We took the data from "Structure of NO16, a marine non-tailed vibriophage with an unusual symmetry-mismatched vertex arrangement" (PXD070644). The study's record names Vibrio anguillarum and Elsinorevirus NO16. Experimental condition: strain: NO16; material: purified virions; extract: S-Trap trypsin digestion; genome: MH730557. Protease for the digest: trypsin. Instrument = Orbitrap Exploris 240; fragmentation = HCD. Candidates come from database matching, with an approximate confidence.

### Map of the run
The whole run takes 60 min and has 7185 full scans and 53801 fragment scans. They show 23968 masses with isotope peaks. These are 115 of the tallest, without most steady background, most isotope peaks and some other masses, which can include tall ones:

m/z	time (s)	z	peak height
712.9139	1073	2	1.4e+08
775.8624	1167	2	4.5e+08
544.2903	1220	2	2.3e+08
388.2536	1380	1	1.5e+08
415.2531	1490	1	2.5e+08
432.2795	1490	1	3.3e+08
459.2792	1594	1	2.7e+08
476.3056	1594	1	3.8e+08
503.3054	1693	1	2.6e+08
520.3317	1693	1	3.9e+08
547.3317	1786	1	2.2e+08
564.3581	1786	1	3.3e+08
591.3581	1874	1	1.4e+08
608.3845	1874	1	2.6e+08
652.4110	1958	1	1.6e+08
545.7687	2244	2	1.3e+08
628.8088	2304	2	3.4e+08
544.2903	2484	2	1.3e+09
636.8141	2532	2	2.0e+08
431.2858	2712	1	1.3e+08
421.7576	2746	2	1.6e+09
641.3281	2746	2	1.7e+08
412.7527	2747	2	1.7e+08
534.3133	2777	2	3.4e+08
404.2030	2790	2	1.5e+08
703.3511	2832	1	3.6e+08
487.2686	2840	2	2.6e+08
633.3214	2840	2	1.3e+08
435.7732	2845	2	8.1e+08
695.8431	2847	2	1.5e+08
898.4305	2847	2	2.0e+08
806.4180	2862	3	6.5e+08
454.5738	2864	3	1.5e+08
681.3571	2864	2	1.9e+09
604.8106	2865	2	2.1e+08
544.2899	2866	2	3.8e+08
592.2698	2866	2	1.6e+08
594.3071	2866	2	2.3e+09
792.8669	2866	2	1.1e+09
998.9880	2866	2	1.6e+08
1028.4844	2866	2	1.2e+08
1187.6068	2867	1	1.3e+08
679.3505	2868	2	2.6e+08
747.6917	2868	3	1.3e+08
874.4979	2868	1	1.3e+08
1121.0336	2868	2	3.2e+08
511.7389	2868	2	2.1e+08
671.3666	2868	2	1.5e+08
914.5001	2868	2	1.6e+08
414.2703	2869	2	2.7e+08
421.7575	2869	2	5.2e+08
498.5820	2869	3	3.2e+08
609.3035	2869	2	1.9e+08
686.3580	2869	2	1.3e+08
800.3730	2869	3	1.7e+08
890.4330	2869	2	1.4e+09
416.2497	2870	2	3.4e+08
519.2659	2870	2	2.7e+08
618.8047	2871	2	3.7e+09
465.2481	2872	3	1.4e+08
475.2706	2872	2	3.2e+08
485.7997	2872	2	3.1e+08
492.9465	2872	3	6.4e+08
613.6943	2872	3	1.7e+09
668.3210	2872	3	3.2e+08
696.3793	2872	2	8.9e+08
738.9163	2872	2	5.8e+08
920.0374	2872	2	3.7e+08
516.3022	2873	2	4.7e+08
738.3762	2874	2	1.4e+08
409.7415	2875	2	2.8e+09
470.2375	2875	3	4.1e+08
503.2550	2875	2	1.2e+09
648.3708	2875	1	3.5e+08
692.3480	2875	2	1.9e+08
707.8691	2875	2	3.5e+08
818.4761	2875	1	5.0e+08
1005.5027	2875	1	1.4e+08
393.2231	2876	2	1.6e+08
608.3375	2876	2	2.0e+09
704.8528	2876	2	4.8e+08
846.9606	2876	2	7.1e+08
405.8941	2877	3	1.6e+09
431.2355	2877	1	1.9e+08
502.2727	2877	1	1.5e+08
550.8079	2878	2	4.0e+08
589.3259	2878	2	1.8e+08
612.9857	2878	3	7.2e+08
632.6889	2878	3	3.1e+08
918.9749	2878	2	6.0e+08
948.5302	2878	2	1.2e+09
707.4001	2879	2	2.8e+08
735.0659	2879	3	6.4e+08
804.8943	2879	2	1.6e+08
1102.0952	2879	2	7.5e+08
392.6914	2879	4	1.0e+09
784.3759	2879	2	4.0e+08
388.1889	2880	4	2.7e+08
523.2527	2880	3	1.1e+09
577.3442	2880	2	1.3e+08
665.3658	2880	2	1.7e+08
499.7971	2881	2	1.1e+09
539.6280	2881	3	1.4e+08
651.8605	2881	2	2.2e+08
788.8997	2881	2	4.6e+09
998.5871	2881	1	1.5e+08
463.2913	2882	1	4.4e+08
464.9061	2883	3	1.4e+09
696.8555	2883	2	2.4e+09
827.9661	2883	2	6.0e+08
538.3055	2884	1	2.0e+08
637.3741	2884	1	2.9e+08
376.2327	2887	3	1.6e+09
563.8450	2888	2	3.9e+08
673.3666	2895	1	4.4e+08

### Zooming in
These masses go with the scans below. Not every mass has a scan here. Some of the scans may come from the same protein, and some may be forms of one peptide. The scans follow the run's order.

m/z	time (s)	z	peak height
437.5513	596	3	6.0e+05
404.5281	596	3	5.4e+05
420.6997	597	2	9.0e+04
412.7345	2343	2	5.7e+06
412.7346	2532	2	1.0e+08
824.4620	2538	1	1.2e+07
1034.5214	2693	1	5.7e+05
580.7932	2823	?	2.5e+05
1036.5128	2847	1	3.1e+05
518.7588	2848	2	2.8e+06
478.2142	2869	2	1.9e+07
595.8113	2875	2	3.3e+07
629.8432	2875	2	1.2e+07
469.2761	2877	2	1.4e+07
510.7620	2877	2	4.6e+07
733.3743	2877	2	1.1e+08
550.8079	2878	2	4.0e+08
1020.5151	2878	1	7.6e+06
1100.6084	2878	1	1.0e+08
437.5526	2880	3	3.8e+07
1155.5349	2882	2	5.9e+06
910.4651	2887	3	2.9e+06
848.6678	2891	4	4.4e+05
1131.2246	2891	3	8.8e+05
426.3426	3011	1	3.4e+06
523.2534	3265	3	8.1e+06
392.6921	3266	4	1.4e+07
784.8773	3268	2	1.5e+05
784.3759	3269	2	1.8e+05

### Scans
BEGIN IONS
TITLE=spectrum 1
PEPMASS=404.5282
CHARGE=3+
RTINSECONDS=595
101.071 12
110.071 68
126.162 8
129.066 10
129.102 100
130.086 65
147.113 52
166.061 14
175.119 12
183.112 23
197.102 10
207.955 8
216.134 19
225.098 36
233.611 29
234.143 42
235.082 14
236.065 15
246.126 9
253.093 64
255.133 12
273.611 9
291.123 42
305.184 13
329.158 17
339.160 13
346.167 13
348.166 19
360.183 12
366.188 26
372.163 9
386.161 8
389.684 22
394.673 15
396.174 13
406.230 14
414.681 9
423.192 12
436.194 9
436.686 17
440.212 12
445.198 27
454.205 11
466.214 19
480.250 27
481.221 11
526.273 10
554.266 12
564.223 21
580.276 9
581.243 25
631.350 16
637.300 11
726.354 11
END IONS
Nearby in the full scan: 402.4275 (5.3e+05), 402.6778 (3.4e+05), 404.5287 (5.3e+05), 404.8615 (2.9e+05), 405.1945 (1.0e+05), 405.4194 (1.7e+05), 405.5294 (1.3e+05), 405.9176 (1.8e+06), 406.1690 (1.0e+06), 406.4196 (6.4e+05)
Peak labels:
- y1-H2O, 129.102
- imm(H), 110.071
- y1-NH3, 130.086
- b2, 253.093
- y1, 147.113
- y2, 234.143
- b5(2+), 291.123
- a2, 225.098
- b4(2+), 233.611
- y9(2+), 480.250
- b8-H2O(2+), 445.198
- y10(3+), 366.188
- b5, 581.243
- b5-NH3, 564.223
- b4, 466.214
- y2-H2O, 216.134
- int. GRD, 329.158
- y6, 631.350
- b7-H2O(2+), 394.673
- y4, 406.230
- b2-H2O, 235.082
- y3, 305.184
- imm(Q), 101.071
- b8(2+), 454.205
Sequence: DHGRDPQTASK, probability 99%
Source protein: Viral coat protein P2 N-terminal domain-containing protein (EAY07_15855, A0AAW4ARE3)

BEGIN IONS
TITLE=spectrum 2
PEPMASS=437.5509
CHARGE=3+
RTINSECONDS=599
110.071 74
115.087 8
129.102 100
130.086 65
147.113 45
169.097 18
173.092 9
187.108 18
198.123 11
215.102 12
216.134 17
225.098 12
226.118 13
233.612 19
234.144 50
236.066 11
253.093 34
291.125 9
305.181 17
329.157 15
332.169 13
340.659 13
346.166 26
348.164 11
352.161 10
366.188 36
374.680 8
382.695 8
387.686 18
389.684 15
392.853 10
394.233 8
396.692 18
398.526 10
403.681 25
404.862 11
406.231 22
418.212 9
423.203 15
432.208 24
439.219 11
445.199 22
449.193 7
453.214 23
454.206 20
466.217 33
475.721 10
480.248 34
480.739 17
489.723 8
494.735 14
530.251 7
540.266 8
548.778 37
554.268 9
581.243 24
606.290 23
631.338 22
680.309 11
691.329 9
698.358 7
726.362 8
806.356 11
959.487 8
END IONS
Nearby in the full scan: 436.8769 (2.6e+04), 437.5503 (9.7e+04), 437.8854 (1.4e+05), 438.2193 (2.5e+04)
Compared with scan 1, the neutral mass is about 99.07 Da heavier. The two peak together, so the shorter may have broken off the longer in the ion source. Recurring here: scan 1's y1, y2, y3, y4, y6, y9(2+) and y10(3+). Shifted by that mass, divided by the ion's charge: that scan's b2 to 352.161 (b3 here), b5 to 680.309 (b6 here), b5(2+) to 340.659 (b6(2+) here).
Peak labels:
- y1-H2O, 129.102
- imm(H), 110.071
- y1-NH3, 130.086
- y2, 234.144
- y1, 147.113
- y10(2+), 548.778
- y10(3+), 366.188
- int. DH, 253.093
- y9(2+), 480.248
- int. DHGR, 466.217
- b8(2+), 453.214
- y11(2+), 606.290
- y6, 631.338
- y4, 406.231
- a2, 187.108
- y2-H2O, 216.134
- y3, 305.181
- int. GRD, 329.157
- b9-H2O(2+), 494.735
- b6(2+), 340.659
- int. PQ, 226.118
- b2, 215.102
- int. DH-CO, 225.098
- b6, 680.309
- int. PQ-CO, 198.123
- b3, 352.161
- int. TA, 173.092
- y10-NH3(2+), 540.266
- y9, 959.487
- b10-H2O(2+), 530.251
Sequence: VDHGRDPQTASK, probability 99%
Source protein: Viral coat protein P2 N-terminal domain-containing protein (EAY07_15855, A0AAW4ARE3)

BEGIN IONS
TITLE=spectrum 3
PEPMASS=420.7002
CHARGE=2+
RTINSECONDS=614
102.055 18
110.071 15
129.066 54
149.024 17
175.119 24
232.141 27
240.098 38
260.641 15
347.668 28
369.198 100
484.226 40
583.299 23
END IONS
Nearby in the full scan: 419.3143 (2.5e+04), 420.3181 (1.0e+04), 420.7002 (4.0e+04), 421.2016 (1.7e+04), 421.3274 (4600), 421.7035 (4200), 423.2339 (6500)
Peak labels:
- y3, 369.198
- y4, 484.226
- b2-H2O, 240.098
- y6-NH3(2+), 347.668
- y2, 232.141
- y1, 175.119
- y5, 583.299
- a1, 102.055
- imm(H), 110.071
Sequence: EQVDHGR, probability 99%
Source protein: Viral coat protein P2 N-terminal domain-containing protein (EAY07_15855, A0AAW4ARE3)

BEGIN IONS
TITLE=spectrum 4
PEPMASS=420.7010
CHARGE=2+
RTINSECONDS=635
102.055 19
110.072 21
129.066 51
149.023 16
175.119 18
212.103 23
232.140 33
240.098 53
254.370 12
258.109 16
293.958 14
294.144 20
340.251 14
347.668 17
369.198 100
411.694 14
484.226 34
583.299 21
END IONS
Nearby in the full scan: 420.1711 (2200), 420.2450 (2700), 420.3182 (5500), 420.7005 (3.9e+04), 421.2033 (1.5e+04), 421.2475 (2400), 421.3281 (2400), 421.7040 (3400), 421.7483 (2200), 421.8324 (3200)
The same precursor as scan 3 and at about the same time. Shared peaks include scan 3's y1, y2, y3, y4 and y5.
Peak labels:
- y3, 369.198
- b2-H2O, 240.098
- y4, 484.226
- y2, 232.140
- imm(H), 110.072
- y5, 583.299
- a1, 102.055
- y1, 175.119
- y6-NH3(2+), 347.668
- b2, 258.109
- p-H2O(2+), 411.694
Sequence: EQVDHGR, probability 99%
Source protein: Viral coat protein P2 N-terminal domain-containing protein (EAY07_15855, A0AAW4ARE3)

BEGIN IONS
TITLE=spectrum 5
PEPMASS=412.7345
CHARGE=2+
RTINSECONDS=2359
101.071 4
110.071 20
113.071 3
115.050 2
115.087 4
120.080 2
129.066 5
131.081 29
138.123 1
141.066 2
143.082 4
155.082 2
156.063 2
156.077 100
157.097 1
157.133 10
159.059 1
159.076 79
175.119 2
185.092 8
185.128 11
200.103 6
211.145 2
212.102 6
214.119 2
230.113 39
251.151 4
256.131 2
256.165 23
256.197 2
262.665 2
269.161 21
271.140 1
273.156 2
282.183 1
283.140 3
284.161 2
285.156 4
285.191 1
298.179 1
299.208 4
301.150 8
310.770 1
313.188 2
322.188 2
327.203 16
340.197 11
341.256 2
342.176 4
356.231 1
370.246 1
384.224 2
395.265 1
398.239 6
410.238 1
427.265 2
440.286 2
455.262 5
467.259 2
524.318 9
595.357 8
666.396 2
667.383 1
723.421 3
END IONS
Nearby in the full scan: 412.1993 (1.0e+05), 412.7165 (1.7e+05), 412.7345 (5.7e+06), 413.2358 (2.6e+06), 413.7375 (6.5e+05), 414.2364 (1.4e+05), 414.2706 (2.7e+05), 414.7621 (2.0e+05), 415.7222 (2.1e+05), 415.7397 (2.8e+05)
Peak labels:
- y1, 156.077
- b2, 159.076
- b3, 230.113
- a2, 131.081
- int. AAI, 256.165
- y2, 269.161
- imm(H), 110.071
- int. AAIA, 327.203
- int. AI, 185.128
- y3, 340.197
- int. AI-CO, 157.133
- y5, 524.318
- y6, 595.357
- b4, 301.150
- b3-H2O, 212.102
- int. GAA, 200.103
- int. GA, 129.066
- int. AA, 143.082
- y2-H2O, 251.151
- int. GA-CO, 101.071
- int. AA-CO, 115.087
- b4-H2O, 283.140
- y8, 723.421
- y7, 666.396
- a4, 273.156
- b2-H2O, 141.066
- int. GAAI, 313.188
- y3-H2O, 322.188
- y5(2+), 262.665
- b6-H2O, 467.259
- y6(2+), 298.179
Sequence: TGAAIAAIH, probability 99%
Source protein: Viral coat protein P2 N-terminal domain-containing protein (EAY07_15855, A0AAW4ARE3)

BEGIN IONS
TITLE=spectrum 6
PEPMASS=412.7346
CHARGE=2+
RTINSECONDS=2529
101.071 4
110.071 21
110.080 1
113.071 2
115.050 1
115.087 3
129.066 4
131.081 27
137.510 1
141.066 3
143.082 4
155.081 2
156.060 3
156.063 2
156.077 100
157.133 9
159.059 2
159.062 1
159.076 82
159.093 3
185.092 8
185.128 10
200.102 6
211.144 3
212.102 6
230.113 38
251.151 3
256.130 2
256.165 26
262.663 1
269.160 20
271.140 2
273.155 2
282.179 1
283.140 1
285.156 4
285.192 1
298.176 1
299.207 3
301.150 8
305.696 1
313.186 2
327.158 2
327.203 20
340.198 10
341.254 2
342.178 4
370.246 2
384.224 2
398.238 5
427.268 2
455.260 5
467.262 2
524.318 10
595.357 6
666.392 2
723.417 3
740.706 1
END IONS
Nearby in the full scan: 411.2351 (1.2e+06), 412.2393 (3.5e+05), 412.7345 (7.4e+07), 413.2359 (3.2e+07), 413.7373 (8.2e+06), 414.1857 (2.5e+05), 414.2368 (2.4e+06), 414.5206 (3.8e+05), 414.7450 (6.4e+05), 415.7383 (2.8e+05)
The same precursor as scan 5, but 3 min later. Recurring here: scan 5's y1, y2, y3, y5, y5(2+), y6, y7 and y8.
Peak labels:
- y1, 156.077
- b2, 159.076
- b3, 230.113
- a2, 131.081
- int. AAI, 256.165
- imm(H), 110.071
- y2, 269.160
- int. AAIA, 327.203
- int. AI, 185.128
- y3, 340.198
- y5, 524.318
- int. AI-CO, 157.133
- b4, 301.150
- y6, 595.357
- int. GAA, 200.102
- b3-H2O, 212.102
- int. AA, 143.082
- int. GA, 129.066
- int. GA-CO, 101.071
- int. AA-CO, 115.087
- y2-H2O, 251.151
- y8, 723.417
- b2-H2O, 141.066
- a4, 273.155
- int. GAAI, 313.186
- b6-H2O, 467.262
- y7, 666.392
- b4-H2O, 283.140
- y5(2+), 262.663
Sequence: TGAAIAAIH, probability 99%
Source protein: Viral coat protein P2 N-terminal domain-containing protein (EAY07_15855, A0AAW4ARE3)

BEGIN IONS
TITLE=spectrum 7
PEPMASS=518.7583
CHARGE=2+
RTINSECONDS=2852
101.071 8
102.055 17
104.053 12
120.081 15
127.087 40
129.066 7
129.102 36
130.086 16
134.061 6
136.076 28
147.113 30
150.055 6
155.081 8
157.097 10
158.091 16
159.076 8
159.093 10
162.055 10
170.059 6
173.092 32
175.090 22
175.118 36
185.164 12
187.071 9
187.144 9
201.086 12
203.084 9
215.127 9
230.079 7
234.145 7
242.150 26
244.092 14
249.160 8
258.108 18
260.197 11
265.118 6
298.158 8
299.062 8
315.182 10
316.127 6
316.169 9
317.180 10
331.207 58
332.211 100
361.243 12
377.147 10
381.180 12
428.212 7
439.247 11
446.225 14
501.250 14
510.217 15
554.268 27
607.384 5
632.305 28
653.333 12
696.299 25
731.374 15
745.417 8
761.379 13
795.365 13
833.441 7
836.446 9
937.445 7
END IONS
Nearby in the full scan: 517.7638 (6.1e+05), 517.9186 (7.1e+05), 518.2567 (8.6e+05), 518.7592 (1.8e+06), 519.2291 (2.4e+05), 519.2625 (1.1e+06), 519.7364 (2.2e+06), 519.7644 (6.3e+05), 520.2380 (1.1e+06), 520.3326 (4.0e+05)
Peak labels:
- y1-H2O, 129.102
- y1, 147.113
- y5-CH4SO, 632.305
- b3, 242.150
- y5, 696.299
- imm(E), 102.055
- y1-NH3, 130.086
- y6-CH4SO, 731.374
- y4, 510.217
- y4-CH4SO, 446.225
- y6, 795.365
- y3, 381.180
- imm(M), 104.053
- imm(W), 159.093
- y3-CH4SO, 317.180
- a2, 101.071
- b2, 129.066
- y2, 234.145
Sequence: GAIVWEM[Oxidation]SK, probability 99%
Source protein: Viral coat protein P2 N-terminal domain-containing protein (EAY07_15855, A0AAW4ARE3)

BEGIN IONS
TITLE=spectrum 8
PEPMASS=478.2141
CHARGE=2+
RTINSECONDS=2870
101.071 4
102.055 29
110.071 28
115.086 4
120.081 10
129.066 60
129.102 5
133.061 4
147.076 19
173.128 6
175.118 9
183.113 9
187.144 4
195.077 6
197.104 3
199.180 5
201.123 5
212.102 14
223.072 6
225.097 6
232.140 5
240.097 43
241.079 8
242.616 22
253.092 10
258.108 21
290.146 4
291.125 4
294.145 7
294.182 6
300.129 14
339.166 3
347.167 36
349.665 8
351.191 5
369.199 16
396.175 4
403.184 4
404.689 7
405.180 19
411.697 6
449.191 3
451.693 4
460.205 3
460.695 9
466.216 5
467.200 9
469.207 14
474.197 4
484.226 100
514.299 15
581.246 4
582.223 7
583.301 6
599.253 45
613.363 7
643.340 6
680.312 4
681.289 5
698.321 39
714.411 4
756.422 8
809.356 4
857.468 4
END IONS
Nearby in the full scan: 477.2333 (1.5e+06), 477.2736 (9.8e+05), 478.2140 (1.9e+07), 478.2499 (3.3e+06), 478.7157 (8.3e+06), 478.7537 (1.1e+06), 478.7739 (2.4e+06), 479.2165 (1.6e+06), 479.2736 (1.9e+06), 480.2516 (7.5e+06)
Against scan 4, this peptide measures about 115.03 Da heavier. Recurring here: that scan's b2. Moved by the same mass: scan 4's y1 to 290.146 (y2 here), y2 to 347.167 (y3 here), y3 to 484.226 (y4 here), y4 to 599.253 (y5 here), y5 to 698.321 (y6 here).
Peak labels:
- y4, 484.226
- y5, 599.253
- b2-H2O, 240.097
- y6, 698.321
- y3, 347.167
- a1, 102.055
- imm(H), 110.071
- y4(2+), 242.616
- b2, 258.108
- y7-NH3(2+), 405.180
- y5(2+), 300.129
- p-H2O(2+), 469.207
- int. DH, 253.092
- y4-NH3, 467.200
- y6(2+), 349.665
- b2-NH3, 241.079
- y7-H2O(2+), 404.689
- y5-NH3, 582.223
- b7(2+), 411.697
- int. DH-CO, 225.097
- y4-H2O, 466.216
- int. HGR, 351.191
- y6-NH3, 681.289
- b7-NH3(2+), 403.184
- imm(Q), 101.071
- y7-NH3, 809.356
- y5-H2O, 581.246
- y6-H2O, 680.312
- y2, 290.146
- y5-H2O(2+), 291.125
- b3-H2O, 339.166
Sequence: EQVDHGRD, probability 99%
Source protein: Viral coat protein P2 N-terminal domain-containing protein (EAY07_15855, A0AAW4ARE3)

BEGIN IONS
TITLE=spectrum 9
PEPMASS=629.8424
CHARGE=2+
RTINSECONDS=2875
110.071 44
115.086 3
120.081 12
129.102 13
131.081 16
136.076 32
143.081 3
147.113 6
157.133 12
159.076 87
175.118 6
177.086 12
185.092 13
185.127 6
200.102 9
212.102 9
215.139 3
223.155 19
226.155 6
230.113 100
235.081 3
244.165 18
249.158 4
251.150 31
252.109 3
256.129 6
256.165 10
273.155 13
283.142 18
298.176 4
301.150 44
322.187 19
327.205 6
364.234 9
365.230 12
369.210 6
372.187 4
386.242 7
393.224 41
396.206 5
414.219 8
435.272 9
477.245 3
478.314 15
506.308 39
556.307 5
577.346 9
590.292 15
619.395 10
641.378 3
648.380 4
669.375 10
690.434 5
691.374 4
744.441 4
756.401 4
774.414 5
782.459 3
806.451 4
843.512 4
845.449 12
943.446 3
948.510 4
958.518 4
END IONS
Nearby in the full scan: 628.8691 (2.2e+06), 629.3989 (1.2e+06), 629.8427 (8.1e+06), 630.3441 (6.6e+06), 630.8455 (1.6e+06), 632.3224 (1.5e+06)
Compared with scan 6, this peptide measures about 434.22 Da heavier. The peaks in common include that scan's b2, b3 and b4. Moved by the same mass: that scan's y1 to 590.292 (y5 here), y3 to 774.414 (y7 here).
Peak labels:
- b3, 230.113
- b2, 159.076
- imm(H), 110.071
- b4, 301.150
- int. AAIH, 393.224
- imm(Y), 136.076
- int. IH, 251.150
- int. AIH, 322.187
- int. IH-CO, 223.155
- b4-H2O, 283.142
- a2, 131.081
- y5, 590.292
- a4, 273.155
- y8, 845.449
- int. AI-CO, 157.133
- y2, 177.086
- int. AAI, 256.165
- b3-H2O, 212.102
- int. GAA, 200.102
- int. AIHI, 435.272
- int. IHI, 364.234
- y8-H2O(2+), 414.219
- int. AI, 185.127
- b7, 556.307
- y7, 774.414
- b9, 806.451
- y7-H2O, 756.401
- int. AA, 143.081
- int. AA-CO, 115.086
Sequence: TGAAIAAIHIYSA, probability 99%
Source protein: Viral coat protein P2 N-terminal domain-containing protein (EAY07_15855, A0AAW4ARE3)

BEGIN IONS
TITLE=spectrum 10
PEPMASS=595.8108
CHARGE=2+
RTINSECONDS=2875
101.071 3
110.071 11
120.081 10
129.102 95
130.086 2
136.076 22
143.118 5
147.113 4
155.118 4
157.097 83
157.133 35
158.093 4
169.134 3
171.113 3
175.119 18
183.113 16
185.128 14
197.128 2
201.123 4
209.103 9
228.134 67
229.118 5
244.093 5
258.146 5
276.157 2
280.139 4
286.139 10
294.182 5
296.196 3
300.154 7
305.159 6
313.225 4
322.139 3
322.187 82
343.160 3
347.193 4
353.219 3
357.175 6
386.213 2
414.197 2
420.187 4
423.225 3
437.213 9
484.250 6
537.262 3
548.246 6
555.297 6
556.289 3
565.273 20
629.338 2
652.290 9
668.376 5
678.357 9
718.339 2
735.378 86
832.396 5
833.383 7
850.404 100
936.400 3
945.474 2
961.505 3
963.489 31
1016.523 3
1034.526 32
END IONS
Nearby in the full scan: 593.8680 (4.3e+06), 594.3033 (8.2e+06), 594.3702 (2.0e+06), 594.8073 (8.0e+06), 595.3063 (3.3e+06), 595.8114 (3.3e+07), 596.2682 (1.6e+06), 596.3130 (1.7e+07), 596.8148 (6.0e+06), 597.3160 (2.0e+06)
Peak labels:
- y7, 850.404
- a2, 129.102
- y6, 735.378
- b2, 157.097
- y2, 322.187
- b3, 228.134
- int. AL-CO, 157.133
- y9, 1034.526
- y8, 963.489
- y4, 565.273
- y1, 175.119
- int. AL, 185.128
- imm(F), 120.081
- int. LDG, 286.139
- y5, 678.357
- y3, 437.213
- y7-NH3, 833.383
- int. ALD, 300.154
- y4-NH3, 548.246
- int. IQD, 357.175
- y2-NH3, 305.159
- y7-H2O, 832.396
- int. LD, 229.118
- int. QD, 244.093
- int. VA-CO, 143.118
- int. LD-CO, 201.123
- y1-NH3, 158.093
- y3-NH3, 420.187
- int. VA, 171.113
- imm(Q), 101.071
- int. DGIQ, 414.197
- y8-H2O, 945.474
Sequence: GVALDGIQDFR, probability 99%
Source protein: Viral coat protein P2 N-terminal domain-containing protein (EAY07_15855, A0AAW4ARE3)

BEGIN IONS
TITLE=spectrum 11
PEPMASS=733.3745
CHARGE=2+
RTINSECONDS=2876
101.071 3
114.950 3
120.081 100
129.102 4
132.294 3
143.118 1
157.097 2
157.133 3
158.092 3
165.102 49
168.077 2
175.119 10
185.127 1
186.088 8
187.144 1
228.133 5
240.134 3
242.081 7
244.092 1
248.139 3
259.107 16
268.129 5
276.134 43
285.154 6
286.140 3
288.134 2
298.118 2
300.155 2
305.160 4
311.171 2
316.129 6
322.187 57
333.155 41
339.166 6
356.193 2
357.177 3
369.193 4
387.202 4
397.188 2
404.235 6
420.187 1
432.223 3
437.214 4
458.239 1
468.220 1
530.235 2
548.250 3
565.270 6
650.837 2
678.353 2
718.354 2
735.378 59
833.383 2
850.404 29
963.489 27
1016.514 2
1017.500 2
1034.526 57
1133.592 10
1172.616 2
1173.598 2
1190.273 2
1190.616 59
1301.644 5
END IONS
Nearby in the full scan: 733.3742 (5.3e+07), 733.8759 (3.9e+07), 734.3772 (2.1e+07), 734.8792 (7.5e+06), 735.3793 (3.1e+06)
Against scan 10, the neutral mass is about 275.13 Da heavier. The two peak together, so the shorter may have broken off the longer in the ion source. Recurring here: scan 10's y2, y3, y4, y5, y6, y7, y8 and y9. Moved by the same mass: that scan's b2 to 432.223 (b4 here).
Peak labels:
- imm(F), 120.081
- y6, 735.378
- y11, 1190.616
- y2, 322.187
- y9, 1034.526
- b2, 276.134
- b3, 333.155
- y7, 850.404
- y8, 963.489
- b2-NH3, 259.107
- y1, 175.119
- y10, 1133.592
- int. QG, 186.088
- b3-NH3, 316.129
- y4, 565.270
- int. QGV, 285.154
- int. GVA, 228.133
- y12-NH3, 1301.644
- y3, 437.214
- int. GV-CO, 129.102
- a3, 305.160
- y4-NH3, 548.250
- a2, 248.139
- y1-NH3, 158.092
- int. IQD, 357.177
- imm(Q), 101.071
- b4, 432.223
- int. AL-CO, 157.133
- int. LDG, 286.140
- int. QGVA, 356.193
- y7-NH3, 833.383
- y12-H2O(2+), 650.837
- int. GV, 157.097
- y5, 678.353
- y11-NH3, 1173.598
- y9-H2O, 1016.514
- y6-NH3, 718.354
- y9-NH3, 1017.500
- int. ALD, 300.155
- y3-NH3, 420.187
- int. AL, 185.127
- int. QD, 244.092
Sequence: FQGVALDGIQDFR, probability 99%
Source protein: Viral coat protein P2 N-terminal domain-containing protein (EAY07_15855, A0AAW4ARE3)

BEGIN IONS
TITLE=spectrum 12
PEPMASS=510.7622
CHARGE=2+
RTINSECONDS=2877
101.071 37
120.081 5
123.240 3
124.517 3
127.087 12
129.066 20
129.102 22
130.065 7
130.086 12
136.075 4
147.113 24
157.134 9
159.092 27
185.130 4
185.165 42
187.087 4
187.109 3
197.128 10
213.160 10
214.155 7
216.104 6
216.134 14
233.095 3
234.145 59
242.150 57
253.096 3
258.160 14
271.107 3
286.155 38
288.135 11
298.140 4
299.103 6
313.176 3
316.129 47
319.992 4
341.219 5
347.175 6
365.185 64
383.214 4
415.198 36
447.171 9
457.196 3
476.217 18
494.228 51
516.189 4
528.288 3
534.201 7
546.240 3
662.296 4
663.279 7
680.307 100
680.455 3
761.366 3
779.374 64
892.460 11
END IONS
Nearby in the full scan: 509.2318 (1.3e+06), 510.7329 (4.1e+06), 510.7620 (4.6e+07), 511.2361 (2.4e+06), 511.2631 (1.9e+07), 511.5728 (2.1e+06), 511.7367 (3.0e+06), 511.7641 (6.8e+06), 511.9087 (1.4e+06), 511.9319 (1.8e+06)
Against scan 7, the neutral mass is about 15.99 Da lighter. Shared peaks include that scan's b2, b3, y1 and y2. Moved by the same mass: that scan's y3 to 365.185, y4 to 494.228, y5 to 680.307, y6 to 779.374.
Peak labels:
- y5, 680.307
- y3, 365.185
- y6, 779.374
- y2, 234.145
- b3, 242.150
- y4, 494.228
- int. WE, 316.129
- int. IV-CO, 185.165
- int. VW, 286.155
- a2, 101.071
- int. VWE, 415.198
- imm(W), 159.092
- y1, 147.113
- y1-H2O, 129.102
- b2, 129.066
- y4-H2O, 476.217
- int. VW-CO, 258.160
- y2-H2O, 216.134
- y1-NH3, 130.086
- y7, 892.460
- int. WE-CO, 288.135
- int. IV, 213.160
- int. WEM, 447.171
- a3, 214.155
- y5-NH3, 663.279
- int. WEMS, 534.201
- y3-H2O, 347.175
- b4, 341.219
- y5-H2O, 662.296
- y6-H2O, 761.366
- int. VWEM, 546.240
Sequence: GAIVWEMSK, probability 99%
Source protein: Viral coat protein P2 N-terminal domain-containing protein (EAY07_15855, A0AAW4ARE3)

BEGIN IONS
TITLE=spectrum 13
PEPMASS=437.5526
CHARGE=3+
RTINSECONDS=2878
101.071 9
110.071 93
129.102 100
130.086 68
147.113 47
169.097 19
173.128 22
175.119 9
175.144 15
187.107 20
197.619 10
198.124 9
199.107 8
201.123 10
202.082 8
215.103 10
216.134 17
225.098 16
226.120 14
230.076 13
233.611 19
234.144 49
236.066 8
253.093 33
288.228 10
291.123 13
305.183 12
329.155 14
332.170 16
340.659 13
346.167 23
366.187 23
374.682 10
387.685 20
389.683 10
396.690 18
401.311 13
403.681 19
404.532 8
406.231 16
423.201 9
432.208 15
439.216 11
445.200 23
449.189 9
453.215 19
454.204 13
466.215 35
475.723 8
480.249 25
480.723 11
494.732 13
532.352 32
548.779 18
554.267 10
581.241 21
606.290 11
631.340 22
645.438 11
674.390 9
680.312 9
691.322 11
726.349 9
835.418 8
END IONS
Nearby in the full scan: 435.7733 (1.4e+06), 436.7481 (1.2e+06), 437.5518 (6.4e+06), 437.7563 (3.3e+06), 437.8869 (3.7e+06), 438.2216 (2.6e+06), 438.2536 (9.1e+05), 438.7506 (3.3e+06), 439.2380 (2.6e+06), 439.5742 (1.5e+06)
Same precursor as scan 2, but 38 min later. Recurring here: scan 2's y2, y3, y4, y6, y9(2+), y10(2+), y10(3+) and y11(2+).
Peak labels:
- y1-H2O, 129.102
- imm(H), 110.071
- y1-NH3, 130.086
- y2, 234.144
- y1, 147.113
- int. DHGR, 466.215
- y9(2+), 480.249
- y10(3+), 366.187
- y6, 631.340
- a2, 187.107
- b8(2+), 453.215
- y10(2+), 548.779
- y2-H2O, 216.134
- y4, 406.231
- int. GRD, 329.155
- b6(2+), 340.659
- b9-H2O(2+), 494.732
- y3, 305.183
- y11(2+), 606.290
- b2, 215.103
- b6, 680.312
- imm(Q), 101.071
- y11(3+), 404.532
Sequence: VDHGRDPQTASK, probability 99%
Source protein: Viral coat protein P2 N-terminal domain-containing protein (EAY07_15855, A0AAW4ARE3)

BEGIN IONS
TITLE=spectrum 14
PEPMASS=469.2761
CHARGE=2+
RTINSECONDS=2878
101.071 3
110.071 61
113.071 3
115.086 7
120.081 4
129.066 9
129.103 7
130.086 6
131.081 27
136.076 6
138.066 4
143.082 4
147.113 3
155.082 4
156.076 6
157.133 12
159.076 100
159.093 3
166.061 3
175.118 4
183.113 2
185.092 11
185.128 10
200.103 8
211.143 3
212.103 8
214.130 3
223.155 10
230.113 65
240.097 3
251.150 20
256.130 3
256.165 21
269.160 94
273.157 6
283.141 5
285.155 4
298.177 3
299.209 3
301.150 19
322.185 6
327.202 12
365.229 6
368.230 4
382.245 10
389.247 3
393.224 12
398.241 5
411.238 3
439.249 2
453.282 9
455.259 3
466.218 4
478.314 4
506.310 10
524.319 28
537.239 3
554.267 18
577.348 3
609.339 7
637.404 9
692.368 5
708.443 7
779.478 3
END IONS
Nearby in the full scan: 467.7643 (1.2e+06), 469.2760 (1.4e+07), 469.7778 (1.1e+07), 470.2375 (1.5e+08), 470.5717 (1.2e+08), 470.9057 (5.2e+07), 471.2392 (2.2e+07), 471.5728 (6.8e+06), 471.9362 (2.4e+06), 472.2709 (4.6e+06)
Against scan 6, the neutral mass is about 113.08 Da heavier. The peaks in common include that scan's b2, b3 and b4. Moved by the same mass: that scan's y1 to 269.160 (y2 here), y2 to 382.245 (y3 here), y3 to 453.282 (y4 here), y5 to 637.404 (y6 here), y6 to 708.443 (y7 here).
Peak labels:
- b2, 159.076
- y2, 269.160
- b3, 230.113
- imm(H), 110.071
- y5, 524.319
- a2, 131.081
- int. AAI, 256.165
- y2-H2O, 251.150
- b4, 301.150
- int. AI-CO, 157.133
- int. AAIH, 393.224
- int. AAIA, 327.202
- y3, 382.245
- int. AI, 185.128
- y4, 453.282
- int. GA, 129.066
- y6, 637.404
- b3-H2O, 212.103
- int. GAA, 200.103
- y7, 708.443
- int. AA-CO, 115.086
- int. AIH, 322.185
- a4, 273.157
- b4-H2O, 283.141
- int. AA, 143.082
- y8, 779.478
- int. GA-CO, 101.071
Sequence: TGAAIAAIHI, probability 99%
Source protein: Viral coat protein P2 N-terminal domain-containing protein (EAY07_15855, A0AAW4ARE3)

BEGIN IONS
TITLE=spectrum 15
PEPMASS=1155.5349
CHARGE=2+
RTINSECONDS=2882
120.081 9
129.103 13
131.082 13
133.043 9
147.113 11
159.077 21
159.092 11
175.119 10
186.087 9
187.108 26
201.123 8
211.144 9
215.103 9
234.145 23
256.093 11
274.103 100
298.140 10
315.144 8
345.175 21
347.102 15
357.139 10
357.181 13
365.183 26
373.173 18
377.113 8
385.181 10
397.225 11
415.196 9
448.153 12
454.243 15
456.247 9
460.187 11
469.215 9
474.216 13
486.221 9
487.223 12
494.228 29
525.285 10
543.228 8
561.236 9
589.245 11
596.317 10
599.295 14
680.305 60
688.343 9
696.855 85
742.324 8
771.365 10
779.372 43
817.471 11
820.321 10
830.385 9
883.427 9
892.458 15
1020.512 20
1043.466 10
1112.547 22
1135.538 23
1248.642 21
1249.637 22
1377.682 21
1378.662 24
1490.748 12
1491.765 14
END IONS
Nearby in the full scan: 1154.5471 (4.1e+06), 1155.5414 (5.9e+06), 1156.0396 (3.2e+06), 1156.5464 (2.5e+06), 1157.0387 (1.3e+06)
Compared with scan 12, the neutral mass is about 1289.55 Da heavier. Recurring here: scan 12's y1, y2, y3, y4, y5, y6 and y7.
Peak labels:
- b3, 274.103
- y5, 680.305
- y6, 779.372
- y4, 494.228
- y3, 365.183
- int. DV-CO, 187.108
- y10, 1135.538
- y2, 234.145
- y11 13C, 1249.637
- b2, 159.077
- a4, 345.175
- y11, 1248.642
- y12, 1377.682
- y9, 1020.512
- b4, 373.173
- y7, 892.458
- int. DC[Carbamidomethyl]A, 347.102
- b5, 474.216
- a2, 131.082
- y1-H2O, 129.103
- y13, 1490.748
- y1, 147.113
- imm(W), 159.092
- b3-H2O, 256.093
- int. DC[Carbamidomethyl]AL, 460.187
- b6, 589.245
- b8, 820.321
- imm(C(cam)), 133.043
- int. DV, 215.103
- int. VWE, 415.196
- int. VT, 201.123
- int. TDC[Carbamidomethyl], 377.113
Sequence: SADVTDC[Carbamidomethyl]ALEIDGAIVWEMSK, probability 99%
Source protein: Viral coat protein P2 N-terminal domain-containing protein (EAY07_15855, A0AAW4ARE3)

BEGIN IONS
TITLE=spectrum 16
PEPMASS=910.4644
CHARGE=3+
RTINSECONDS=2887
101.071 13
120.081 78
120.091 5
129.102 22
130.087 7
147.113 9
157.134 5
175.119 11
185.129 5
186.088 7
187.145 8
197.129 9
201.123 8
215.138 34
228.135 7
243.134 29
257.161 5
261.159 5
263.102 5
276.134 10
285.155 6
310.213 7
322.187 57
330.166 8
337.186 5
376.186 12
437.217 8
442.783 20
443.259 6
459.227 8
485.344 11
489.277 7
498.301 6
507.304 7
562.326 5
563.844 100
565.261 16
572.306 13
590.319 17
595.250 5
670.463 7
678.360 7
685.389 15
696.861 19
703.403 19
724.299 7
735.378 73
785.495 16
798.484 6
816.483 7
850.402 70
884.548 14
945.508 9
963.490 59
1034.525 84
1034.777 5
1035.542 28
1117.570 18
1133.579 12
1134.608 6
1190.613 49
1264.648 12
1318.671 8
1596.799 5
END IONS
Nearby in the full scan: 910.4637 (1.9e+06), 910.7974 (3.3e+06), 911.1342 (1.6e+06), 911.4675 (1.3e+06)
Relative to scan 11, the neutral mass is about 1263.64 Da heavier. The peaks in common include scan 11's y3, y5, y6, y7, y8, y9, y10 and y11. Shifted by that mass: that scan's b3 to 1596.799 (b14 here).
Peak labels:
- y9, 1034.525
- imm(F), 120.081
- y6, 735.378
- y7, 850.402
- y8, 963.490
- y2, 322.187
- y11, 1190.613
- b2, 215.138
- int. LE, 243.134
- b6, 703.403
- b10, 1117.570
- b5, 590.319
- b6-H2O, 685.389
- imm(Q), 101.071
- b5-H2O, 572.306
- int. LDF, 376.186
- y10, 1133.579
- b11, 1264.648
- y1, 175.119
- int. FQ, 276.134
- b2-H2O, 197.129
- a2, 187.145
- y12, 1318.671
- y3, 437.217
- int. TLD, 330.166
- int. QG, 186.088
- int. GVA, 228.135
- y5, 678.360
- b7, 816.483
- b3-H2O, 310.213
- b4, 443.259
- b7-H2O, 798.484
- int. QGV, 285.155
- int. DF, 263.102
- int. AL-CO, 157.134
- int. AL, 185.129
- a5, 562.326
- b14, 1596.799
- int. FL, 261.159
Sequence: LTLDFLLEGDFFQGVALDGIQDFR, probability 99%
Source protein: Viral coat protein P2 N-terminal domain-containing protein (EAY07_15855, A0AAW4ARE3)

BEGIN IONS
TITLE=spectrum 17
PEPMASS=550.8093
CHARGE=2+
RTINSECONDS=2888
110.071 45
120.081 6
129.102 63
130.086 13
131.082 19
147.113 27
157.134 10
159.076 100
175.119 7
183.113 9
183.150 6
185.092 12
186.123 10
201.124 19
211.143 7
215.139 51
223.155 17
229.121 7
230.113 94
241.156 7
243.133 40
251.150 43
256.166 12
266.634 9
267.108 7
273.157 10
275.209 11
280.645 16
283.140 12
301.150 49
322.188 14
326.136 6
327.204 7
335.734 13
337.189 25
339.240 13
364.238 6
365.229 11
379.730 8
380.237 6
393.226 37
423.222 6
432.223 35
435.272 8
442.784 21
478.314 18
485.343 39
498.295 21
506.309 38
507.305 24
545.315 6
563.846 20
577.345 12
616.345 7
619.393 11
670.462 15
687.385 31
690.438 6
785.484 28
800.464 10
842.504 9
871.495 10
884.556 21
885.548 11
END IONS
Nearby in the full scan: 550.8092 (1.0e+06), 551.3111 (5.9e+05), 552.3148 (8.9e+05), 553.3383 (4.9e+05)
Against scan 9, the neutral mass is about 158.07 Da lighter. Recurring here: scan 9's b2, b3 and b4. Shifted by that mass: scan 9's y5 to 432.223 (y3 here), y7 to 616.345 (y5 here), y8 to 687.385 (y6 here).
Peak labels:
- b2, 159.076
- b3, 230.113
- b4, 301.150
- imm(H), 110.071
- int. AAIH, 393.226
- y3, 432.223
- y6, 687.385
- a2, 131.082
- int. AIH, 322.188
- b4-H2O, 283.140
- int. AAI, 256.166
- y8, 871.495
- y7, 800.464
- a4, 273.157
- int. AIHI, 435.272
- int. AAIA, 327.204
- y5, 616.345
- y4, 545.315
Sequence: TGAAIAAIHIY, probability 99%
Source protein: Viral coat protein P2 N-terminal domain-containing protein (EAY07_15855, A0AAW4ARE3)

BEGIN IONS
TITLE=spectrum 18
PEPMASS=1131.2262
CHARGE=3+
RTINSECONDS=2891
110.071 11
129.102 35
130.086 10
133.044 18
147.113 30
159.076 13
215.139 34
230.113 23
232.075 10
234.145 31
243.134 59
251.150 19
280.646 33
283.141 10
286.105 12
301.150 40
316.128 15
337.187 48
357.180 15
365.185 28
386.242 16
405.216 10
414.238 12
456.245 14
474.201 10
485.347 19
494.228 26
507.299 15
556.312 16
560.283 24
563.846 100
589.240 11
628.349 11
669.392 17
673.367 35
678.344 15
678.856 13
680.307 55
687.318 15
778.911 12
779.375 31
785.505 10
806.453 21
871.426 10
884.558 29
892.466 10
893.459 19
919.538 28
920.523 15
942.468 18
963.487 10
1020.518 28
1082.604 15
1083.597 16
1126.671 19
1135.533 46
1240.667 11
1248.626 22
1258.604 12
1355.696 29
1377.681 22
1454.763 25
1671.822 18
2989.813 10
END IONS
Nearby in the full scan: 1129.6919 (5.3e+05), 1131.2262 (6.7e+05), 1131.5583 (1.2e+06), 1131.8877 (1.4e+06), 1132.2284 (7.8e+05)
Against scan 15, this peptide measures about 1081.60 Da heavier. The peaks in common include scan 15's y4, y5, y6, y7, y9, y10, y11 and y12. Shifted by that mass: that scan's b2 to 1240.667 (b13 here), b3 to 1355.696 (b14 here), b4 to 1454.763 (b15 here).
Peak labels:
- int. LE, 243.134
- y5, 680.307
- y10, 1135.533
- b4, 301.150
- y1-H2O, 129.102
- int. LE-CO, 215.139
- y2, 234.145
- y6, 779.375
- y1, 147.113
- b14, 1355.696
- y3, 365.185
- y9, 1020.518
- b10, 919.538
- y4, 494.228
- b15, 1454.763
- b3, 230.113
- y12, 1377.681
- y11, 1248.626
- b9, 806.453
- int. IH, 251.150
- imm(C(cam)), 133.044
- b8, 669.392
- b7, 556.312
- a5, 386.242
- b14(2+), 678.344
- int. WE, 316.128
- b11, 1082.604
- b2, 159.076
- b5, 414.238
- imm(H), 110.071
- b13, 1240.667
- y8, 963.487
- b4-H2O, 283.141
- y1-NH3, 130.086
- int. C[Carbamidomethyl]ALE, 474.201
- y7, 892.466
- int. C[Carbamidomethyl]A, 232.075
Sequence: TGAAIAAIHIYSADVTDC[Carbamidomethyl]ALEIDGAIVWEMSK, probability 99%
Source protein: Viral coat protein P2 N-terminal domain-containing protein (EAY07_15855, A0AAW4ARE3)

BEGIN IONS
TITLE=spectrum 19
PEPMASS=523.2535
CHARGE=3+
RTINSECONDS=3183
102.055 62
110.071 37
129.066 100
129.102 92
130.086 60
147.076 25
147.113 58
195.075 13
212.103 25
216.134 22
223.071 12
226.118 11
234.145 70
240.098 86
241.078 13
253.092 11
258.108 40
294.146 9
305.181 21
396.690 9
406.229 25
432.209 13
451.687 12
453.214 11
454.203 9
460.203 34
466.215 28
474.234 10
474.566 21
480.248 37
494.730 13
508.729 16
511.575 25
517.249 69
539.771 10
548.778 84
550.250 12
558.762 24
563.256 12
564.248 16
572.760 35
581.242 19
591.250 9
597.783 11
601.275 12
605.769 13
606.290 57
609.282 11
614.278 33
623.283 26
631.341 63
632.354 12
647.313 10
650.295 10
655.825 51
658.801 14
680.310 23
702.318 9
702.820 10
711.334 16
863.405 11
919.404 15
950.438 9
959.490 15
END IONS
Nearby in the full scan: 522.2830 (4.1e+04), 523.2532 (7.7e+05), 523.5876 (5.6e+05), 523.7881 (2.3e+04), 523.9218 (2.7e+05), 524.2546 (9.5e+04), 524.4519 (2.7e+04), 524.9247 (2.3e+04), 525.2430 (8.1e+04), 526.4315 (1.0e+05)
Against scan 13, the neutral mass is about 257.10 Da heavier. The peaks in common include that scan's y1, y2, y3, y4, y6, y9(2+), y10(2+) and y11(2+).
Peak labels:
- y1-H2O, 129.102
- b2-H2O, 240.098
- y10(2+), 548.778
- y2, 234.145
- p-H2O(3+), 517.249
- y6, 631.341
- a1, 102.055
- y1-NH3, 130.086
- y1, 147.113
- y11(2+), 606.290
- y12(2+), 655.825
- b2, 258.108
- imm(H), 110.071
- y9(2+), 480.248
- b10-H2O(2+), 572.760
- b8-H2O(2+), 460.203
- int. DHGR, 466.215
- b11-H2O(2+), 623.283
- y4, 406.229
- y2-H2O, 216.134
- y3, 305.181
- b9-H2O(2+), 508.729
- b8-H2O, 919.404
- y9, 959.490
- b12-H2O(2+), 658.801
- int. PQ, 226.118
- int. DH, 253.092
- y11-NH3(2+), 597.783
- y12-NH3(2+), 647.313
- b13-H2O(2+) 13C, 702.820
- y10-H2O(2+), 539.771
- b5-H2O, 591.250
- b13-H2O(2+), 702.318
Sequence: EQVDHGRDPQTASK, probability 99%
Source protein: Viral coat protein P2 N-terminal domain-containing protein (EAY07_15855, A0AAW4ARE3)

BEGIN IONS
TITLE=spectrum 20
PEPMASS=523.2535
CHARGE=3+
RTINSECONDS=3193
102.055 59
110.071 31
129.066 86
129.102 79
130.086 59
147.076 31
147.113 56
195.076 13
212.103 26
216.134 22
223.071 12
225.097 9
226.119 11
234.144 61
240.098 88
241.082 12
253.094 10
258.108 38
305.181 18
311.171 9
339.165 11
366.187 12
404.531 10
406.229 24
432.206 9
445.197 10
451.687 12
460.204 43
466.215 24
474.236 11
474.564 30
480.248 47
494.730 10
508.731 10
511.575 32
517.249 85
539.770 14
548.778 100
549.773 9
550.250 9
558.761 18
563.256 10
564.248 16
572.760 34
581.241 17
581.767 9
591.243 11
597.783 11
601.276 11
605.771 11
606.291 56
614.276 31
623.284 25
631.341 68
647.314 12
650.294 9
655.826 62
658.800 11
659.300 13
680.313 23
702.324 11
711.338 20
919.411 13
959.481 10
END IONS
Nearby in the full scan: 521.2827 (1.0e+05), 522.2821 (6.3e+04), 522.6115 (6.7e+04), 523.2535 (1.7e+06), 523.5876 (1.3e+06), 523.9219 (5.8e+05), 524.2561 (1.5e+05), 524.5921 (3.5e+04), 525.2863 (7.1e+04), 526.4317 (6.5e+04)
The same precursor as scan 19 and at about the same time. The peaks in common include that scan's y3, y4, y6, y9, y9(2+), y10(2+), y11(2+) and y12(2+).
Peak labels:
- y10(2+), 548.778
- b2-H2O, 240.098
- p-H2O(3+), 517.249
- y1-H2O, 129.102
- y6, 631.341
- y12(2+), 655.826
- y2, 234.144
- y1-NH3, 130.086
- a1, 102.055
- y1, 147.113
- y11(2+), 606.291
- y9(2+), 480.248
- b8-H2O(2+), 460.204
- b2, 258.108
- b10-H2O(2+), 572.760
- imm(H), 110.071
- b11-H2O(2+), 623.284
- int. DHGR, 466.215
- y4, 406.229
- y2-H2O, 216.134
- y3, 305.181
- y10-H2O(2+), 539.770
- b12-NH3(2+), 659.300
- y12-NH3(2+), 647.314
- b2-NH3, 241.082
- b3-H2O, 339.165
- b13-H2O(2+), 702.324
- y11-NH3(2+), 597.783
- int. PQ, 226.119
- b12-H2O(2+), 658.800
- b9-H2O(2+), 508.731
- int. DH, 253.094
- y9, 959.481
- y11(3+), 404.531
- int. DH-CO, 225.097
- b10(2+), 581.767
Sequence: EQVDHGRDPQTASK, probability 99%
Source protein: Viral coat protein P2 N-terminal domain-containing protein (EAY07_15855, A0AAW4ARE3)

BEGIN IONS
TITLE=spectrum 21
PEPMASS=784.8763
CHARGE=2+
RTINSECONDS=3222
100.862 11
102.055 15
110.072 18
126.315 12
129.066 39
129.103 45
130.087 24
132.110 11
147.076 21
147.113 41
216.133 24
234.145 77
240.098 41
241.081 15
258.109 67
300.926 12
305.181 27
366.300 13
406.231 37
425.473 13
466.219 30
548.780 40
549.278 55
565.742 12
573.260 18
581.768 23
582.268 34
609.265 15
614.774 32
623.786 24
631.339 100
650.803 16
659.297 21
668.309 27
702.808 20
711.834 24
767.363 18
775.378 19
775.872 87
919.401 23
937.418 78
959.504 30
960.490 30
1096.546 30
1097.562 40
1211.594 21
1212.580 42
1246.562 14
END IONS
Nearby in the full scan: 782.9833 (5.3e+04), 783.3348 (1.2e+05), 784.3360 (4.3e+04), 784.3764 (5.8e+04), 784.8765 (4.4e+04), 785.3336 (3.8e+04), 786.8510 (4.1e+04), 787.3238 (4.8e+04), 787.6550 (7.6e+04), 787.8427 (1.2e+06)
Peak labels:
- y6, 631.339
- p-NH3(2+), 775.872
- b8, 937.418
- y2, 234.145
- b2, 258.109
- y10(2+) 13C, 549.278
- y1-H2O, 129.103
- y1, 147.113
- b2-H2O, 240.098
- y10(2+), 548.780
- y4, 406.231
- b10(2+) 13C, 582.268
- y9, 959.504
- y10, 1096.546
- int. DHGR, 466.219
- y3, 305.181
- b11-NH3(2+), 623.786
- y2-H2O, 216.133
- y1-NH3, 130.087
- b10(2+), 581.768
- b8-H2O, 919.401
- b12-NH3(2+), 659.297
- y11, 1211.594
- b13-NH3(2+), 702.808
- p-H2O(2+), 775.378
- b10-NH3(2+), 573.260
- imm(H), 110.072
- b5, 609.265
- a1, 102.055
- b2-NH3, 241.081
- b11-NH3, 1246.562
Sequence: EQVDHGRDPQTASK with an M+1 precursor, probability 99%
Source protein: Viral coat protein P2 N-terminal domain-containing protein (EAY07_15855, A0AAW4ARE3)

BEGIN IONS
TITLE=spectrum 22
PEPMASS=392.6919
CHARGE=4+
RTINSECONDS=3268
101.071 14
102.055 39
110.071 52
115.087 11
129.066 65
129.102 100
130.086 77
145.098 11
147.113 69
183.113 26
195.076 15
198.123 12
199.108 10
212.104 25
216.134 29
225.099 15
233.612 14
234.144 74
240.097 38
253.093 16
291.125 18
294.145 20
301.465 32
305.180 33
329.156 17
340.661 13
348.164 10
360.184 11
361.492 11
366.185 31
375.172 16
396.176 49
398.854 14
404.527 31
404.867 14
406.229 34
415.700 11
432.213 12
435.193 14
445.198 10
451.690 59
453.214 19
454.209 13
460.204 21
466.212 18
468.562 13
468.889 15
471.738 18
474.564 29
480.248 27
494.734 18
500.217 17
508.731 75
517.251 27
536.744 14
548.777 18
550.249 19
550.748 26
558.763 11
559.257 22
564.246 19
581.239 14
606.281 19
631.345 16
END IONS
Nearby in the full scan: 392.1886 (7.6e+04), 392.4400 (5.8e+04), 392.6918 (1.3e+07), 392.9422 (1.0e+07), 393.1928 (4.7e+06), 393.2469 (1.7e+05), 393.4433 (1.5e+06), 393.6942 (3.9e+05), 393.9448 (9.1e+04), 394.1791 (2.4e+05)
The same neutral mass as scan 19, at another charge. The peaks in common include that scan's y1, y2, y3, y4, y6, y9(2+), y10(2+) and y11(2+).
Peak labels:
- y1-H2O, 129.102
- y1-NH3, 130.086
- b9-H2O(2+), 508.731
- y2, 234.144
- y1, 147.113
- imm(H), 110.071
- a1, 102.055
- b2-H2O, 240.097
- y4, 406.229
- y3, 305.180
- y10(3+), 366.185
- y11(3+), 404.527
- y2-H2O, 216.134
- y9(2+), 480.248
- b8-H2O(2+), 460.204
- y11(2+), 606.281
- int. DHGR, 466.212
- y10(2+), 548.777
- y9-NH3(2+), 471.738
- int. GRD, 329.156
- y6, 631.345
- int. DH, 253.093
- int. DH-CO, 225.099
- imm(Q), 101.071
Sequence: EQVDHGRDPQTASK, probability 99%
Source protein: Viral coat protein P2 N-terminal domain-containing protein (EAY07_15855, A0AAW4ARE3)

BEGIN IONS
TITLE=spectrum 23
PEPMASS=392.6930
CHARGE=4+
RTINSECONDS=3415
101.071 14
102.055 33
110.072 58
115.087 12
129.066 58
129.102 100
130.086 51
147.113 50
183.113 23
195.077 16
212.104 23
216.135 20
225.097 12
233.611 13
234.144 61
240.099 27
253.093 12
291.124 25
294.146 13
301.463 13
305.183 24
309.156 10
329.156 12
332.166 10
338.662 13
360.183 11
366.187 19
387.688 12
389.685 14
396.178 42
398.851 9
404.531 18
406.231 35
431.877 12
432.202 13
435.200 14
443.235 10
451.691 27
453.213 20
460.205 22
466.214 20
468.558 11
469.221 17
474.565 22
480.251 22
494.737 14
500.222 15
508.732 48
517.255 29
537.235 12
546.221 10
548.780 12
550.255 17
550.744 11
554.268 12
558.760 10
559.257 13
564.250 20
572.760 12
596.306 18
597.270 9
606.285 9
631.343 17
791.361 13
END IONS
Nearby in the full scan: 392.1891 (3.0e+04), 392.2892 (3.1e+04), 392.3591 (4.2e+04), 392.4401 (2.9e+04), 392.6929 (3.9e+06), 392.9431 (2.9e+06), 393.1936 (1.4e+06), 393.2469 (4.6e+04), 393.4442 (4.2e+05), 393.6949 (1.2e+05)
The same neutral mass as scan 19, at another charge, but 4 min later. Shared peaks include that scan's y1, y2, y3, y4, y6, y9(2+) and y10(2+).
Peak labels:
- y1-H2O, 129.102
- y2, 234.144
- imm(H), 110.072
- y1-NH3, 130.086
- y1, 147.113
- b9-H2O(2+), 508.732
- y4, 406.231
- a1, 102.055
- b2-H2O, 240.099
- y3, 305.183
- y9(2+), 480.251
- b8-H2O(2+), 460.205
- int. DHGR, 466.214
- y2-H2O, 216.135
- y10(3+), 366.187
- y11(3+), 404.531
- y6, 631.343
- imm(Q), 101.071
- int. GRD, 329.156
- int. DH-CO, 225.097
- int. DH, 253.093
- y10(2+), 548.780
- b10-H2O(2+), 572.760
Sequence: EQVDHGRDPQTASK, probability 99%
Source protein: Viral coat protein P2 N-terminal domain-containing protein (EAY07_15855, A0AAW4ARE3)

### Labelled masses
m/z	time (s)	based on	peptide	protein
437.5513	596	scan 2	VDHGRDPQTASK	Viral coat protein P2 N-terminal domain-containing protein (A0AAW4ARE3)
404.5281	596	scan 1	DHGRDPQTASK	Viral coat protein P2 N-terminal domain-containing protein (A0AAW4ARE3)
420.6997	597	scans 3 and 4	EQVDHGR	Viral coat protein P2 N-terminal domain-containing protein (A0AAW4ARE3)
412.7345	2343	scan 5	TGAAIAAIH	Viral coat protein P2 N-terminal domain-containing protein (A0AAW4ARE3)
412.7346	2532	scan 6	TGAAIAAIH	Viral coat protein P2 N-terminal domain-containing protein (A0AAW4ARE3)
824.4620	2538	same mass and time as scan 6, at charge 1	TGAAIAAIH	Viral coat protein P2 N-terminal domain-containing protein (A0AAW4ARE3)
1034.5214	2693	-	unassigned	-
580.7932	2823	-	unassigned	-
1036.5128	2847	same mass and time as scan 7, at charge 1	GAIVWEM[Oxidation]SK	Viral coat protein P2 N-terminal domain-containing protein (A0AAW4ARE3)
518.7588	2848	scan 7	GAIVWEM[Oxidation]SK	Viral coat protein P2 N-terminal domain-containing protein (A0AAW4ARE3)
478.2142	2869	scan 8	EQVDHGRD	Viral coat protein P2 N-terminal domain-containing protein (A0AAW4ARE3)
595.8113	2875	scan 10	GVALDGIQDFR	Viral coat protein P2 N-terminal domain-containing protein (A0AAW4ARE3)
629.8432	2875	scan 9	TGAAIAAIHIYSA	Viral coat protein P2 N-terminal domain-containing protein (A0AAW4ARE3)
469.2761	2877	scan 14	TGAAIAAIHI	Viral coat protein P2 N-terminal domain-containing protein (A0AAW4ARE3)
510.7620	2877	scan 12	GAIVWEMSK	Viral coat protein P2 N-terminal domain-containing protein (A0AAW4ARE3)
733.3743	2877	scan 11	FQGVALDGIQDFR	Viral coat protein P2 N-terminal domain-containing protein (A0AAW4ARE3)
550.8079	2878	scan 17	TGAAIAAIHIY	Viral coat protein P2 N-terminal domain-containing protein (A0AAW4ARE3)
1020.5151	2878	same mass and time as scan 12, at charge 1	GAIVWEMSK	Viral coat protein P2 N-terminal domain-containing protein (A0AAW4ARE3)
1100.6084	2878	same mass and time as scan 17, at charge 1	TGAAIAAIHIY	Viral coat protein P2 N-terminal domain-containing protein (A0AAW4ARE3)
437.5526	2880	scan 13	VDHGRDPQTASK	Viral coat protein P2 N-terminal domain-containing protein (A0AAW4ARE3)
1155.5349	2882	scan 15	SADVTDC[Carbamidomethyl]ALEIDGAIVWEMSK	Viral coat protein P2 N-terminal domain-containing protein (A0AAW4ARE3)
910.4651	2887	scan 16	LTLDFLLEGDFFQGVALDGIQDFR	Viral coat protein P2 N-terminal domain-containing protein (A0AAW4ARE3)
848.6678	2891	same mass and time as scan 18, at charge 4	TGAAIAAIHIYSADVTDC[Carbamidomethyl]ALEIDGAIVWEMSK	Viral coat protein P2 N-terminal domain-containing protein (A0AAW4ARE3)
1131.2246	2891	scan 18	TGAAIAAIHIYSADVTDC[Carbamidomethyl]ALEIDGAIVWEMSK	Viral coat protein P2 N-terminal domain-containing protein (A0AAW4ARE3)
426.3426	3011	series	likely an ethoxylated polymer, one of a series with steps of C2H4O	-
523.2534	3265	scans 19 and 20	EQVDHGRDPQTASK	Viral coat protein P2 N-terminal domain-containing protein (A0AAW4ARE3)
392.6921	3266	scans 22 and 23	EQVDHGRDPQTASK	Viral coat protein P2 N-terminal domain-containing protein (A0AAW4ARE3)
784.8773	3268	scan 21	EQVDHGRDPQTASK with an M+1 precursor	Viral coat protein P2 N-terminal domain-containing protein (A0AAW4ARE3)
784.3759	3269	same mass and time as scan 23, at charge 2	EQVDHGRDPQTASK	Viral coat protein P2 N-terminal domain-containing protein (A0AAW4ARE3)

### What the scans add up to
- Scans 1, 2, 3, 4, 5, 6, 7, 8, 9, 10, 11, 12, 13, 14, 15, 16, 17, 18, 19, 20, 21, 22 and 23: 15 peptides of Viral coat protein P2 N-terminal domain-containing protein (EAY07_15855, A0AAW4ARE3). These scans cover residues 166-197 and 203-240 of its 265 residues.